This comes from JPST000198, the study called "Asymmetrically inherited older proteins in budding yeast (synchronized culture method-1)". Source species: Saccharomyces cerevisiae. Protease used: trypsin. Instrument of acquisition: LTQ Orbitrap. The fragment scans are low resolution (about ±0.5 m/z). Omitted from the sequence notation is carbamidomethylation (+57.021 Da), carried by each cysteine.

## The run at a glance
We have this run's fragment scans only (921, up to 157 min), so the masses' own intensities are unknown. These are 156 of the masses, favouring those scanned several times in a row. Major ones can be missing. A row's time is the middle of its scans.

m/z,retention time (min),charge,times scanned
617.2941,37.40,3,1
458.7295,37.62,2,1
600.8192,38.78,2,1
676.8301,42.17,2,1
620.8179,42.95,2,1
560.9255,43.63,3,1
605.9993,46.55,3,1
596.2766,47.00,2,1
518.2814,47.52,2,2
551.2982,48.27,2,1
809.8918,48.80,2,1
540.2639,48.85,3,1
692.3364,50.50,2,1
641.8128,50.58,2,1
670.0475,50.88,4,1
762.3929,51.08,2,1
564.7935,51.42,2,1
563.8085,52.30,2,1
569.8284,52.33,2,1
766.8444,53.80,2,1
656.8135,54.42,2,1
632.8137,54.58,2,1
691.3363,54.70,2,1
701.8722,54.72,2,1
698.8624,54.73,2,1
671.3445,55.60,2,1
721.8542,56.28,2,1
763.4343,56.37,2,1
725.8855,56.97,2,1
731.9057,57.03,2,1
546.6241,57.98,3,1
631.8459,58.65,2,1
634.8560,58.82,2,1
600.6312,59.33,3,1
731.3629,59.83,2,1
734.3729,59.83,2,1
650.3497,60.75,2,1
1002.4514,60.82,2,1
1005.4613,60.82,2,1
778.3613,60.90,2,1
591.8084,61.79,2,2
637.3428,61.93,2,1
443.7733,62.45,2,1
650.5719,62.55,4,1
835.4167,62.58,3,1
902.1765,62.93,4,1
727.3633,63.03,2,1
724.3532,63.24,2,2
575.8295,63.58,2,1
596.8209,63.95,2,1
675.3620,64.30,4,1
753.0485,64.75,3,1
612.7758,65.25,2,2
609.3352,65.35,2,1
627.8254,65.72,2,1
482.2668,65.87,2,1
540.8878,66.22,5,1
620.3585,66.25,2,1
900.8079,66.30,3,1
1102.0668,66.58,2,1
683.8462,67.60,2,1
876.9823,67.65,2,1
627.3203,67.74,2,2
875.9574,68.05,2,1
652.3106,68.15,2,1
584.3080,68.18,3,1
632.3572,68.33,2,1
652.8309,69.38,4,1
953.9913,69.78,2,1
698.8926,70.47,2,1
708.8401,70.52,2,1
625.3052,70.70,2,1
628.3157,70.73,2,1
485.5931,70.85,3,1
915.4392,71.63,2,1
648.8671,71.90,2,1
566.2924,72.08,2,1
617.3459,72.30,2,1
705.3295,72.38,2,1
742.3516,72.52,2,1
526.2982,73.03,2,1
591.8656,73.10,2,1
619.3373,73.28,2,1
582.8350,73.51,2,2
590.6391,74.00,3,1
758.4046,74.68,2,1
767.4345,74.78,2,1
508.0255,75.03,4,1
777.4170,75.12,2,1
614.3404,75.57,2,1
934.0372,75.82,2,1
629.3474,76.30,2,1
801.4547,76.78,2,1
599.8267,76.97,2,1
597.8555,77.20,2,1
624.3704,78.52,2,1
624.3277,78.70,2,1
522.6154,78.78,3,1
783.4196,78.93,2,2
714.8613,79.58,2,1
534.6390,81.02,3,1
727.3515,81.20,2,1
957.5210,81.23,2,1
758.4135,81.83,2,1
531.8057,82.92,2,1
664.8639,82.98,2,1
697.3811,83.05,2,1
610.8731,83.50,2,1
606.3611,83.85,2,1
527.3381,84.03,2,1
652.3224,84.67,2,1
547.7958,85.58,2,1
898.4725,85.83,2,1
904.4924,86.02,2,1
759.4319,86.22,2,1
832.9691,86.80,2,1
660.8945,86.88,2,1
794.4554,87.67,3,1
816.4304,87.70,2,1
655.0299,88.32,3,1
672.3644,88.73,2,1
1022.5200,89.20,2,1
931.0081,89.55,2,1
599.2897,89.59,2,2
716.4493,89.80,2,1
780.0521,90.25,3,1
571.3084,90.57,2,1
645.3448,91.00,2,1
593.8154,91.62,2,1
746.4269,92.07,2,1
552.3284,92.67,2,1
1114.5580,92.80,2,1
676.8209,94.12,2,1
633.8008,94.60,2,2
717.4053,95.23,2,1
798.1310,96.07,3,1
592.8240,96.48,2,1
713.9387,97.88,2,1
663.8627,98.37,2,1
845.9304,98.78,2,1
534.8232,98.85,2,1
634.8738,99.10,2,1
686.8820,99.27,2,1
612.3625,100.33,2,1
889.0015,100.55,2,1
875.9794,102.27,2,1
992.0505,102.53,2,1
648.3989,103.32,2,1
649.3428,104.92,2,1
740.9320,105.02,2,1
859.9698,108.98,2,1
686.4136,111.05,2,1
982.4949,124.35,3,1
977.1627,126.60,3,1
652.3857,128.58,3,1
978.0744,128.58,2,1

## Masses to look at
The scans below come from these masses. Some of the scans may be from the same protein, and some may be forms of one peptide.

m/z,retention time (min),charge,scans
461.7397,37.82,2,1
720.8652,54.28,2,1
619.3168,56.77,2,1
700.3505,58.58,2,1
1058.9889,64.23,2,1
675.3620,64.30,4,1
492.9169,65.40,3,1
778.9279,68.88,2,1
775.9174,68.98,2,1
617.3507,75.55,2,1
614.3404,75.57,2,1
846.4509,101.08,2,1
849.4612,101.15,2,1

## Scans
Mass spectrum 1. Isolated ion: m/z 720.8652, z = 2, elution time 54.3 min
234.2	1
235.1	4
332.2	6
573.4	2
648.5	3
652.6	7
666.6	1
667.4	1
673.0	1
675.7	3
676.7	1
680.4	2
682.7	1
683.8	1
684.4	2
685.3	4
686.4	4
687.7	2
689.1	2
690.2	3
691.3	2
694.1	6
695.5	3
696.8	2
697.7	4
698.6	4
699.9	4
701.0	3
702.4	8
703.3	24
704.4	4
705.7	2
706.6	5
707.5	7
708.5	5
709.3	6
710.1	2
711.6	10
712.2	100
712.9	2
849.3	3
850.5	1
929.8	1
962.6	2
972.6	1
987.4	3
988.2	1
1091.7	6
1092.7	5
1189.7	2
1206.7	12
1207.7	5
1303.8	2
First choice: HPDELYINGVQR (0.99)
From: Protein AFG1 (AFG1, P32317)
What each peak is: b2 235.1, b3-H2O 332.2, y11(2+) 652.6, precursor-H2O(2+) 712.2, y7 849.3, y9 1091.7, y9 13C 1092.7, y10-NH3 1189.7, y10 1206.7, y10 13C 1207.7

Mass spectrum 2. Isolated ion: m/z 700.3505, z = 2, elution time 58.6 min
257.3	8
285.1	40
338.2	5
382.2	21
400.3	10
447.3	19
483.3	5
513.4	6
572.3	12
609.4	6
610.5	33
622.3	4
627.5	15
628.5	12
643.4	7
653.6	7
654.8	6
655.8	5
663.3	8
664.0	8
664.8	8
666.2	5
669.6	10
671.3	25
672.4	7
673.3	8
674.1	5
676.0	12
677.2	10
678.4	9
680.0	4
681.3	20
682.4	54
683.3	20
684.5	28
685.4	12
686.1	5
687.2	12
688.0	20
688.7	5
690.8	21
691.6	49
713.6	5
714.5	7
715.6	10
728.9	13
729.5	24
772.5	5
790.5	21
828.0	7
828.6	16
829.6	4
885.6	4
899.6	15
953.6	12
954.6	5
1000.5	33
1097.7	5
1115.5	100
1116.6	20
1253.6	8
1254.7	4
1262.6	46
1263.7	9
First choice: HFDTAVLYGNEK[+6.0201] (0.99)
From: Uncharacterized oxidoreductase YJR096W (YJR096W, P47137)
What each peak is: b2 285.1, b3-H2O 382.2, b3 400.3, b5 572.3, b6 671.3, b6 13C 672.4, precursor-H2O(2+) 691.6, y8 899.6, y9 1000.5, y10 1115.5, y10 13C 1116.6, y11 1262.6, y11 13C 1263.7

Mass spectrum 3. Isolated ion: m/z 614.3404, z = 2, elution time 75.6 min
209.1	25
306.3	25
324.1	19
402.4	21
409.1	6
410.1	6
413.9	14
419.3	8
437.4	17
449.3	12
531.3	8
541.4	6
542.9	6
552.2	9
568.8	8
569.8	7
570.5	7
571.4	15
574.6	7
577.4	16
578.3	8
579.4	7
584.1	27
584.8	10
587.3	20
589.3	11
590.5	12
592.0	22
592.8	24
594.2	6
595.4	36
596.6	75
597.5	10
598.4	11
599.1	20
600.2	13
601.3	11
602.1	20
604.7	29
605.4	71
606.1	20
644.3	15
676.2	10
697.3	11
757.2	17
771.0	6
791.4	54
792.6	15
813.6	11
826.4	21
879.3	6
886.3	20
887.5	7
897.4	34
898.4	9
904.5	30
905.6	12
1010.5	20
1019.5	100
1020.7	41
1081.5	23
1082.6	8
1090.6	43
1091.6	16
First choice: HADIFIEALAK (0.99)
From: 4-aminobutyrate aminotransferase (UGA1, P17649)
What each peak is: b2 209.1, b3 324.1, a4 409.1, b4-H2O 419.3, y5 531.3, b10(2+) 541.4, precursor-H2O(2+) 605.4, y6 644.3, b6 697.3, y7 791.4, y7 13C 792.6, b7 826.4, b8-H2O 879.3, b8 897.4, b8 13C 898.4, y8 904.5, y8 13C 905.6, b9 1010.5, y9 1019.5, y9 13C 1020.7, b10 1081.5, b10 13C 1082.6, y10 1090.6, y10 13C 1091.6

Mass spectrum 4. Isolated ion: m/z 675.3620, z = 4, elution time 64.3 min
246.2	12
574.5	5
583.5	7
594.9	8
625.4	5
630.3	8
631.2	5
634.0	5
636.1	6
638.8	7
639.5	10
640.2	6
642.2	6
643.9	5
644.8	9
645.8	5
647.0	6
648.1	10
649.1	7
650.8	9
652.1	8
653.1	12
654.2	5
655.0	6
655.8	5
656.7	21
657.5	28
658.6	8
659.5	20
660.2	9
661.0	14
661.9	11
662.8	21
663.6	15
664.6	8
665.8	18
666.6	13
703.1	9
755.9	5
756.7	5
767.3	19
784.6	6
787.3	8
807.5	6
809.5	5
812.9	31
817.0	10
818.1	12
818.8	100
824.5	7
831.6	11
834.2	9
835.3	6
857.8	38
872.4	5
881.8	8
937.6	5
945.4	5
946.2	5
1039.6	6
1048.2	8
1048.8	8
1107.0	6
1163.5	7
First choice: KTQKPLIQEVETDGVSNNIKDDVK (0.99)
From: Protein SHQ1 (SHQ1, P40486)
What each peak is: y2 246.2, y11(2+) 594.9, b11(2+) 648.1, y12(2+) 652.1, y13(2+) 703.1, b13(2+) 755.9, y14(2+) 767.3, b14(2+) 784.6, b7 809.5, y15(2+) 817.0, b22(3+) 818.8, y7 831.6, b15(2+) 834.2, y23(3+) 857.8, y16(2+) 881.8, b8 937.6, b19(2+) 1048.2, y20(2+) 1107.0

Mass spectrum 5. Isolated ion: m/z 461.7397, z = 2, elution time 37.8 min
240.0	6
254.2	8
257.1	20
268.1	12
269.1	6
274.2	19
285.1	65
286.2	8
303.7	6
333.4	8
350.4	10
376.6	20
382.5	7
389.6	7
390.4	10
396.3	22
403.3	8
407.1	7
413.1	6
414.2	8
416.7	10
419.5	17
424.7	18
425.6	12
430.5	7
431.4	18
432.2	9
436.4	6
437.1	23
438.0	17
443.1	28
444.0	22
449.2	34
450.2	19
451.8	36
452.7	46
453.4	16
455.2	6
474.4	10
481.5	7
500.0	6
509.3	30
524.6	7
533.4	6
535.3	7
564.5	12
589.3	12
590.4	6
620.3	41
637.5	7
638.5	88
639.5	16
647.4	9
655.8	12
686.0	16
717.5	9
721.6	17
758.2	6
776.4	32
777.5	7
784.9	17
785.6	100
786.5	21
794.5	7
First choice: HFELGGEK[+6.0201] (0.95)
From: Large ribosomal subunit protein eL42A (RPL42A, P0CX27)
What each peak is: a2 257.1, b2 285.1, y4 or b3-H2O 396.3, b3 414.2, precursor-H2O(2+) 452.7, y5 509.3, y6 638.5, y6 13C 639.5, y7 785.6, y7 13C 786.5

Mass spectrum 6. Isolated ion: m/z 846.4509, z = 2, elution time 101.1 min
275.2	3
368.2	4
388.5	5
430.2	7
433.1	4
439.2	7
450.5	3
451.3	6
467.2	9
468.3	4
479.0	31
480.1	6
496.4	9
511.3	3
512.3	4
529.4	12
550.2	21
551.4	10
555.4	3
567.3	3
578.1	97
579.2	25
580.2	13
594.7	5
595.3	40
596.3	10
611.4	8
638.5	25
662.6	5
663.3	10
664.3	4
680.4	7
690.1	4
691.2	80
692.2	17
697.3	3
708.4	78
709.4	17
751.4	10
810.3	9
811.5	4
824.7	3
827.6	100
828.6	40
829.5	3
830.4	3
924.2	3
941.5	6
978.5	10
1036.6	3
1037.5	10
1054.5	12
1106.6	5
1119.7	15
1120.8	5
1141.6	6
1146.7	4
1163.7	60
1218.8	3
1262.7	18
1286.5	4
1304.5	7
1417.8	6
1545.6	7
First choice: DSNLVGQNIISYLQK (0.99)
From: Coatomer subunit alpha (COP1, P53622)
What each peak is: y2 275.2, y3 388.5, b4 430.2, b5-H2O 511.3, b5-NH3 512.3, b5 529.4, y5 638.5, b7-NH3 697.3, y6 751.4, b8-H2O 810.3, b9 941.5, y8 978.5, b10-H2O 1036.6, b10-NH3 1037.5, b10 1054.5, y9 1106.6, b11 1141.6, y10-NH3 1146.7, y10 1163.7, y11 1262.7, b12 1304.5, b13 1417.8

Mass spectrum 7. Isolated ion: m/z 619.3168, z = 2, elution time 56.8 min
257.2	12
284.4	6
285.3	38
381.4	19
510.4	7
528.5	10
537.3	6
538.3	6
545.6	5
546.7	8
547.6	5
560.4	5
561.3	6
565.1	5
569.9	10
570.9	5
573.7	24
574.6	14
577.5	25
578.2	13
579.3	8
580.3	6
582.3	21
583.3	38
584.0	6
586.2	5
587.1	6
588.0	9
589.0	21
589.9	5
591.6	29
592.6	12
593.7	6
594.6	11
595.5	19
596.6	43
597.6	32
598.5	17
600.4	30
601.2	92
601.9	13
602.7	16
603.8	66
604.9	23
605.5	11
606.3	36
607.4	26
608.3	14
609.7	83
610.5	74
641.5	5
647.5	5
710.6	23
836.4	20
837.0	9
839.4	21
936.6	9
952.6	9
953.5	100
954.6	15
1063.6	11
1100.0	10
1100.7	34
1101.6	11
First choice: HFNELSLTDR[+6.0201] (0.99)
From: Alpha-1,3-mannosyltransferase MNN1 (MNN1, P39106)
What each peak is: a2 257.2, b2 285.3, b3-H2O 381.4, b4 528.5, b5 641.5, y6 710.6, y7 839.4, y8-NH3 936.6, y8 953.5, y8 13C 954.6, y9 1100.7, y9 13C 1101.6

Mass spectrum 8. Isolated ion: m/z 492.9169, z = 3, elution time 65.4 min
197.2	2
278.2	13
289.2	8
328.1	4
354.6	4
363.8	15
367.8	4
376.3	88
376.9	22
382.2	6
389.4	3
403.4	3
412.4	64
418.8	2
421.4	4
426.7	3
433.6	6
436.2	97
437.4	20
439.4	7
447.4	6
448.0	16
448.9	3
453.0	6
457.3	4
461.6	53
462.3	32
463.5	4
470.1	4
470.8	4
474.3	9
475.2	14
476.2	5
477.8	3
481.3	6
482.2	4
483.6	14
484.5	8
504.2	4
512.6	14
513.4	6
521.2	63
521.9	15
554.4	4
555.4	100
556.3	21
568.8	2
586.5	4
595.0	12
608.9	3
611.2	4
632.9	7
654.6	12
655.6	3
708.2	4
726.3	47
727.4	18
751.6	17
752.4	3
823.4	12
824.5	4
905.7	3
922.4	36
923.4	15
First choice: HIMDNDPVLFNR[+6.0201] (0.70)
From: DNA-directed RNA polymerase II subunit RPB1 (RPO21, P04050), if the peptide is right
What each peak is: y2-NH3 or y4(2+) 278.2, b6(2+) 363.8, y6(2+) 376.3, b3 382.2, b7(2+) 412.4, b8(2+) 461.6, y4 555.4, y4 13C 556.3, y5 654.6, y5 13C 655.6, b6 726.3, b6 13C 727.4, y6 751.6, y6 13C 752.4, b7 823.4, b7 13C 824.5, b8 922.4, b8 13C 923.4

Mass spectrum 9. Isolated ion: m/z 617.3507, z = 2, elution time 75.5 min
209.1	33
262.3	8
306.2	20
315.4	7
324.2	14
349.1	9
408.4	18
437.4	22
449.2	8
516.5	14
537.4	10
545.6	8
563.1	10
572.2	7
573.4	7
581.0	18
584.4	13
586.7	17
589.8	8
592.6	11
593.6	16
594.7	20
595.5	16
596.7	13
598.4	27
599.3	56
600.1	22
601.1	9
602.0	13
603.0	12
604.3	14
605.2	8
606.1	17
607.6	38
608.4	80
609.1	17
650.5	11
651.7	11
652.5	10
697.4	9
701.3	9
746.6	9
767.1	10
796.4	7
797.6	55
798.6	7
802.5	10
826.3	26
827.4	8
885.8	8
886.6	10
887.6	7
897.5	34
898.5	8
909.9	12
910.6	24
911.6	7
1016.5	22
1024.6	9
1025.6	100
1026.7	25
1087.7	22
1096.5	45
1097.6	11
Compared with scan 3, the neutral mass is about 6.02 Da heavier. The peaks in common include scan 3's b2, b3, b6, b7 and b8. Moved by the same mass: that scan's y5 to 537.4, y6 to 650.5, y7 to 797.6, y8 to 910.6, y9 to 1025.6.
First choice: HADIFIEALAK[+6.0201] (0.99)
From: 4-aminobutyrate aminotransferase (UGA1, P17649)
What each peak is: b2 209.1, b3-H2O 306.2, b3 324.2, y4 408.4, b4 437.4, y5 537.4, b5 584.4, precursor-H2O(2+) 608.4, y6 650.5, b6 697.4, y7 797.6, y7 13C 798.6, b7 826.3, b7 13C 827.4, b8 897.5, b8 13C 898.5, y8 910.6, y8 13C 911.6, y9 1025.6, y9 13C 1026.7, y10 1096.5, y10 13C 1097.6

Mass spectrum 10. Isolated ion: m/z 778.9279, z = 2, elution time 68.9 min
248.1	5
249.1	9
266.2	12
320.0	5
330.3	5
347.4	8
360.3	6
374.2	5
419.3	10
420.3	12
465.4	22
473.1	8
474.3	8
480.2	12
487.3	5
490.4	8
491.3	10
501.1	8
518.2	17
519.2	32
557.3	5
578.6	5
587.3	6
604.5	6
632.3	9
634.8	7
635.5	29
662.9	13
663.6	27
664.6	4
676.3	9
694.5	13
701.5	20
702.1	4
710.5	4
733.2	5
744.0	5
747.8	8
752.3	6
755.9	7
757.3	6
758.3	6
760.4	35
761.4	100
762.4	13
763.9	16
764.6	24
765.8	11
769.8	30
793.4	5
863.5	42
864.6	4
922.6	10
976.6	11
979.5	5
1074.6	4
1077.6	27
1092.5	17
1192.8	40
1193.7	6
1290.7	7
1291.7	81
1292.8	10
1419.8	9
First choice: HQVDTIVEGIGLNR[+6.0201] (0.99)
From: Putative mitochondrial cysteine synthase (MCY1, P53206)
What each peak is: b2-H2O 248.1, b2-NH3 249.1, b2 266.2, b3-H2O 347.4, y4 465.4, b4 480.2, b9(2+) 490.4, y5 578.6, y6 635.5, b6-H2O 676.3, b6 694.5, y13-H2O(2+) 701.5, y13(2+) 710.5, y7 764.6, y7 13C 765.8, precursor-H2O(2+) 769.8, b7 793.4, y8 863.5, y8 13C 864.6, b8 922.6, y9 976.6, b9 979.5, b10-H2O 1074.6, y10 1077.6, b10 1092.5, y11 1192.8, y11 13C 1193.7, y12 1291.7, y12 13C 1292.8, y13 1419.8

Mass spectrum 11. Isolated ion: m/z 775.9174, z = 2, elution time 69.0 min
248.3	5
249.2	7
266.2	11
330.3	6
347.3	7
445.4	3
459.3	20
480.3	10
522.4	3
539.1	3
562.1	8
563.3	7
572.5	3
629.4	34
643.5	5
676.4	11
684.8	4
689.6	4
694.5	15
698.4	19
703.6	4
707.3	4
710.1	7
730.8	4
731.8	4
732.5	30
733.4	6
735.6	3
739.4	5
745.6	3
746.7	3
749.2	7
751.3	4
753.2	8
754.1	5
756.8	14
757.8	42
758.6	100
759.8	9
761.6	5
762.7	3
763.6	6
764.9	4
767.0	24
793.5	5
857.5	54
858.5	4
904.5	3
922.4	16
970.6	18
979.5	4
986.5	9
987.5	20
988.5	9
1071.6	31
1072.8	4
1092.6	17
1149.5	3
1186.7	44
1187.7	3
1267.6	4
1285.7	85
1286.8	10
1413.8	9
Against scan 10, the neutral mass is about 6.02 Da lighter. Recurring here: scan 10's b2, b4, b6, b7, b8, b9 and b10. Moved by the same mass: scan 10's y4 to 459.3, y6 to 629.4, y7 to 758.6, y8 to 857.5, y9 to 970.6.
First choice: HQVDTIVEGIGLNR (0.99)
From: Putative mitochondrial cysteine synthase (MCY1, P53206)
What each peak is: b2-H2O 248.3, b2-NH3 249.2, b2 266.2, b3-H2O 347.3, y4 459.3, b4 480.3, y6 629.4, y12(2+) 643.5, b6-H2O 676.4, b6 694.5, y13-H2O(2+) 698.4, y13(2+) 707.3, y7 758.6, y7 13C 759.8, precursor-H2O(2+) 767.0, b7 793.5, y8 857.5, y8 13C 858.5, b8-H2O 904.5, b8 922.4, y9 970.6, b9 979.5, y10 1071.6, b10 1092.6, y11 1186.7, y11 13C 1187.7, y12 1285.7, y12 13C 1286.8, y13 1413.8

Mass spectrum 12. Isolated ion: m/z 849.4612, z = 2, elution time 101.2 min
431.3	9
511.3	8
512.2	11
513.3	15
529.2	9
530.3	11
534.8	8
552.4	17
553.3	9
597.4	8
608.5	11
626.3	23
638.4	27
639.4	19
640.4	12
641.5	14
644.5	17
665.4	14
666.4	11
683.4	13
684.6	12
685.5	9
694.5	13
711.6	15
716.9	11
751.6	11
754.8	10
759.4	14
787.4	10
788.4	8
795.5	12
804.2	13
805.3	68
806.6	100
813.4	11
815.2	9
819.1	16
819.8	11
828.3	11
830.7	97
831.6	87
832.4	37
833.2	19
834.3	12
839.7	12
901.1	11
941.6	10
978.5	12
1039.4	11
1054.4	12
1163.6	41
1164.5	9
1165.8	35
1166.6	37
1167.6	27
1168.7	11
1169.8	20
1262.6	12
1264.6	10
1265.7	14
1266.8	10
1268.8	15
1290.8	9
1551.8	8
First choice: DSNLVGQNIISYLQK[+6.0201] (0.45)
From: Coatomer subunit alpha (COP1, P53622), if the peptide is right
What each peak is: b5-H2O 511.3, b5-NH3 512.2, b5 529.2, y5 644.5, b8 828.3, b9 941.6, y10 1169.8, y11 1268.8

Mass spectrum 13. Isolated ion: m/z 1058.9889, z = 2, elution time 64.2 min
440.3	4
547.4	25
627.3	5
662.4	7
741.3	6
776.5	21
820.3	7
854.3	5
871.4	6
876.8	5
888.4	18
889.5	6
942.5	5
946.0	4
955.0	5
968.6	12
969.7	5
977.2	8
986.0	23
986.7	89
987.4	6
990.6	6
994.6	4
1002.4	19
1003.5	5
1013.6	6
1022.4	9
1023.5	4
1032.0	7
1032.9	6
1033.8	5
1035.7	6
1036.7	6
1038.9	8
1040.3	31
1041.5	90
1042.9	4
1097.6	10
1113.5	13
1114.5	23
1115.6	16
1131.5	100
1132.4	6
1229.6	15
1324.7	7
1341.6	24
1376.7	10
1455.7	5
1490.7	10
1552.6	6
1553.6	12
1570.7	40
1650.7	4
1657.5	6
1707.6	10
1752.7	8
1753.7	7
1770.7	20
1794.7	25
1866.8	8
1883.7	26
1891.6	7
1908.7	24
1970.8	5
First choice: HANSGCNFNEPINDSIISK (0.99)
From: Histone deacetylase HDA1 (HDA1, P53973)
What each peak is: y5 547.4, b6 627.3, y6 662.4, b7 741.3, y7 776.5, b8 888.4, y8 889.5, b17(2+) 942.5, y17-H2O(2+) 946.0, y17(2+) 955.0, y9-H2O 968.6, y9-H2O 13C 969.7, b18(2+) 986.0, y9 986.7, y18(2+) 990.6, b9 1002.4, b9 13C 1003.5, y10-H2O 1097.6, b10-H2O 1113.5, b10-NH3 1114.5, y10 1115.6, b10 1131.5, b10 13C 1132.4, y11 1229.6, b12 1341.6, y12 1376.7, b13 1455.7, y13 1490.7, b14-H2O 1552.6, b14-NH3 1553.6, b14 1570.7, y14 1650.7, b16-H2O 1752.7, b16 1770.7, y16 1794.7, b17-NH3 1866.8, b17 1883.7, y17 1908.7, b18 1970.8

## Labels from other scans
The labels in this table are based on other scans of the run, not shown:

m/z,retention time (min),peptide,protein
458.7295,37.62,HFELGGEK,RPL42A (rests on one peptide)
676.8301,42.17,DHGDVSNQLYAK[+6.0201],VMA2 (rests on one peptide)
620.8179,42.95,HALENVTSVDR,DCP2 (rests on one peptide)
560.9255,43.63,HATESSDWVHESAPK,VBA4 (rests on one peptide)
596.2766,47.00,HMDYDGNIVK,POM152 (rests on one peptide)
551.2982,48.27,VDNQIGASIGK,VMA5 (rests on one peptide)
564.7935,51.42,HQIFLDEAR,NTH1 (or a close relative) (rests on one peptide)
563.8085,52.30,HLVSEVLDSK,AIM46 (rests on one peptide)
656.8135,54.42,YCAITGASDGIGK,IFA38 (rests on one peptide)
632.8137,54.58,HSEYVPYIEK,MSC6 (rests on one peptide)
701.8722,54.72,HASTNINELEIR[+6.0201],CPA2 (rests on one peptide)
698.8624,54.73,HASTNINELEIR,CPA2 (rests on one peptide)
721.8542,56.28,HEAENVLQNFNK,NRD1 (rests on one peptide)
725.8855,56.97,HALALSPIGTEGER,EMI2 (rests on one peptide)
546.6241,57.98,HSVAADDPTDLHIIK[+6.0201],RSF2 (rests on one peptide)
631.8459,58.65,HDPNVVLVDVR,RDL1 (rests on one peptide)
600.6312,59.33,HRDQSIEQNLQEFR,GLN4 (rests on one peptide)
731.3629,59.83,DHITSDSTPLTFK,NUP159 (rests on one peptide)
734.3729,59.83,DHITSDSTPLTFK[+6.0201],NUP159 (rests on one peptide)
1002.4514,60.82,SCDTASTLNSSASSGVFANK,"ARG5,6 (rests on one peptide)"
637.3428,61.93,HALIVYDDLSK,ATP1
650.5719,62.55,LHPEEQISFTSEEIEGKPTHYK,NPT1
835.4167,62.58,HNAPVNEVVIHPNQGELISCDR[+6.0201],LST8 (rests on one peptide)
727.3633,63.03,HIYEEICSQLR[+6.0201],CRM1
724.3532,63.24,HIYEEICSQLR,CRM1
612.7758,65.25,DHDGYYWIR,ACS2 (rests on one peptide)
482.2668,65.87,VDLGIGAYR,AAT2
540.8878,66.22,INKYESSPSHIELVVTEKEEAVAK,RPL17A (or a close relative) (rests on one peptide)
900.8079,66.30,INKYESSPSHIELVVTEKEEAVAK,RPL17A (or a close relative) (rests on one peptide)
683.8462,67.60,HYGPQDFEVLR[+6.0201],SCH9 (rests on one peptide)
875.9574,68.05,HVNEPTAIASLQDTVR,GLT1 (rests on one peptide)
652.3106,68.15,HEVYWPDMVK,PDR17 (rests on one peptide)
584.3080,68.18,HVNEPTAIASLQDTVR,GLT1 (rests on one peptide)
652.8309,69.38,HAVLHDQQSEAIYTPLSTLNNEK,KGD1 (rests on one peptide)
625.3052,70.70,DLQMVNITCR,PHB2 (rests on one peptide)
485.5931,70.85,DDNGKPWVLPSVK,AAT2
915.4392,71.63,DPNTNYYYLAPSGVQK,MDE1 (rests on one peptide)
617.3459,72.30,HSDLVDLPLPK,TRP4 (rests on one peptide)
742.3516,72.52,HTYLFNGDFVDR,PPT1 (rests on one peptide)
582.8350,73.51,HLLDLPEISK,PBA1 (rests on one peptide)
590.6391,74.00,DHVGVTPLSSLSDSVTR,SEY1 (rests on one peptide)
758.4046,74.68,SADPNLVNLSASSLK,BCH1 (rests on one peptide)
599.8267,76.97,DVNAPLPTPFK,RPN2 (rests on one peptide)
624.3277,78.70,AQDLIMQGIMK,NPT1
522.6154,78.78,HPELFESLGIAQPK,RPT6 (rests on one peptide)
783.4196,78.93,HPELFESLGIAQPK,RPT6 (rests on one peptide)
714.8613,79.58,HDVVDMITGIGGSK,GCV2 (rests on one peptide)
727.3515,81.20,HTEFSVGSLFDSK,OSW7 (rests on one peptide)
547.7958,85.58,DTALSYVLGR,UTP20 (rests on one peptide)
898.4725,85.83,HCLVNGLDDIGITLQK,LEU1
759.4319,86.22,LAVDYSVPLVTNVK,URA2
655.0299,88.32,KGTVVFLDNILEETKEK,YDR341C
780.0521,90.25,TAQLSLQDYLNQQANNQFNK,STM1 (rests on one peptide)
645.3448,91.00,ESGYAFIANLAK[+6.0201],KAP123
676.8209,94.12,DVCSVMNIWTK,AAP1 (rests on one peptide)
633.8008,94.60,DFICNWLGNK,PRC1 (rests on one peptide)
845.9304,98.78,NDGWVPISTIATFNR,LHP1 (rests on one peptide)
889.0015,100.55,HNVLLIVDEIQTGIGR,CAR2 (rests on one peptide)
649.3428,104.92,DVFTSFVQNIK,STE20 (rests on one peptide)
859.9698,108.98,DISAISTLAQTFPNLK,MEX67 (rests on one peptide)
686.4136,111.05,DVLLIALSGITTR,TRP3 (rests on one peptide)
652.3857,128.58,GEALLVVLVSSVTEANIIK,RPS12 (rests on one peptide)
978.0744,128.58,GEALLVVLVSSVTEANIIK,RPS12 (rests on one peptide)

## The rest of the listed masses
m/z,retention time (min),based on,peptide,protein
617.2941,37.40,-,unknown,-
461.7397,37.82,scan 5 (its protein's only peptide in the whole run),HFELGGEK[+6.0201],RPL42A (rests on one peptide)
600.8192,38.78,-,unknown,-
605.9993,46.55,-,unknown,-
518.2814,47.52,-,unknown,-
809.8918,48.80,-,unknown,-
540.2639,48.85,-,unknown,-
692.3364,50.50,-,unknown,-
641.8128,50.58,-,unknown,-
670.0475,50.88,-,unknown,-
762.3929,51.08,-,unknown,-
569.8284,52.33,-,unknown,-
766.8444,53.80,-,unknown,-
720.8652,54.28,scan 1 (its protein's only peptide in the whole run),HPDELYINGVQR,AFG1 (rests on one peptide)
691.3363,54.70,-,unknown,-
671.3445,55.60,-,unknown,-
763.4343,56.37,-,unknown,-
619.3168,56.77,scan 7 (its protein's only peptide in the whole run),HFNELSLTDR[+6.0201],MNN1 (rests on one peptide)
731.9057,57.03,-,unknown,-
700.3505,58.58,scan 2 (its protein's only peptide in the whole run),HFDTAVLYGNEK[+6.0201],YJR096W (rests on one peptide)
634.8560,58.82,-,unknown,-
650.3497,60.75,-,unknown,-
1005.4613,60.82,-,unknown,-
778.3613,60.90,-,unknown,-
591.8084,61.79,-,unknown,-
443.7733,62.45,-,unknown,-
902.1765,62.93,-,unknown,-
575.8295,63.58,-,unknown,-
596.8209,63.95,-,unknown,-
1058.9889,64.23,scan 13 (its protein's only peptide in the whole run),HANSGCNFNEPINDSIISK,HDA1 (rests on one peptide)
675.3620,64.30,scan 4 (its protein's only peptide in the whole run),KTQKPLIQEVETDGVSNNIKDDVK,SHQ1 (rests on one peptide)
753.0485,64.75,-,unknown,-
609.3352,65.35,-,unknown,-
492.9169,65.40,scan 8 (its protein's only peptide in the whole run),HIMDNDPVLFNR[+6.0201] (uncertain),"RPO21, if the peptide is right (rests on one peptide)"
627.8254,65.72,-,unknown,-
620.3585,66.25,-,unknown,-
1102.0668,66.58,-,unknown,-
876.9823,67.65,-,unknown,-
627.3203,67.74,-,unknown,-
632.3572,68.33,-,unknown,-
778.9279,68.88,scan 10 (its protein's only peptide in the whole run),HQVDTIVEGIGLNR[+6.0201],MCY1 (rests on one peptide)
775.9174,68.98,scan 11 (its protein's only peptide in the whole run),HQVDTIVEGIGLNR,MCY1 (rests on one peptide)
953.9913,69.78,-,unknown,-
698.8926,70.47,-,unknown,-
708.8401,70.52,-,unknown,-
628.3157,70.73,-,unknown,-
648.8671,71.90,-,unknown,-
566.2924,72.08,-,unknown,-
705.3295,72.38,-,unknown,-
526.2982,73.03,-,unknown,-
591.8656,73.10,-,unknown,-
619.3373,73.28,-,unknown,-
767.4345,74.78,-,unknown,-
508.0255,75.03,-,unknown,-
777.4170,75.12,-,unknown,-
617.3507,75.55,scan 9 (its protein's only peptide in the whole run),HADIFIEALAK[+6.0201],UGA1 (rests on one peptide)
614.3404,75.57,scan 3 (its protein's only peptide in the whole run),HADIFIEALAK,UGA1 (rests on one peptide)
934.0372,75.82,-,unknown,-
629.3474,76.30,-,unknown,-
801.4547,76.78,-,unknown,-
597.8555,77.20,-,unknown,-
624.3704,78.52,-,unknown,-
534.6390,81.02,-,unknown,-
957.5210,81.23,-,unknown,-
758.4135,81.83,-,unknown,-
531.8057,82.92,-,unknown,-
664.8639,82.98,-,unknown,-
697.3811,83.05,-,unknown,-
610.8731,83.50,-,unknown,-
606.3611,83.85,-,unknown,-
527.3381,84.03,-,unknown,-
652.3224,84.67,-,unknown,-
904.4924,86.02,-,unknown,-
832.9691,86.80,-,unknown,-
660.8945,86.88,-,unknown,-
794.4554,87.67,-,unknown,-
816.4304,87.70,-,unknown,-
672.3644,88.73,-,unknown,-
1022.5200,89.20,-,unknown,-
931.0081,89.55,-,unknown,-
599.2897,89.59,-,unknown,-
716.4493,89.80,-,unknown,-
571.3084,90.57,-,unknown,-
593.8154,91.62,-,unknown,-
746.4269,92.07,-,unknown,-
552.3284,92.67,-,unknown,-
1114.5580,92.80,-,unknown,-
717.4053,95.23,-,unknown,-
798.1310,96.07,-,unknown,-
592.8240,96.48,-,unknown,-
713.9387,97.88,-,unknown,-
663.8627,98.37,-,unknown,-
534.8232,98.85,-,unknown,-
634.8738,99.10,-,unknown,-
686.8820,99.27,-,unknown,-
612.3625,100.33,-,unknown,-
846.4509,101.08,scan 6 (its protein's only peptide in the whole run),DSNLVGQNIISYLQK,COP1 (rests on one peptide)
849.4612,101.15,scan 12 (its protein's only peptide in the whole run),DSNLVGQNIISYLQK[+6.0201] (only a guess),"COP1, if the peptide is right (rests on one peptide)"
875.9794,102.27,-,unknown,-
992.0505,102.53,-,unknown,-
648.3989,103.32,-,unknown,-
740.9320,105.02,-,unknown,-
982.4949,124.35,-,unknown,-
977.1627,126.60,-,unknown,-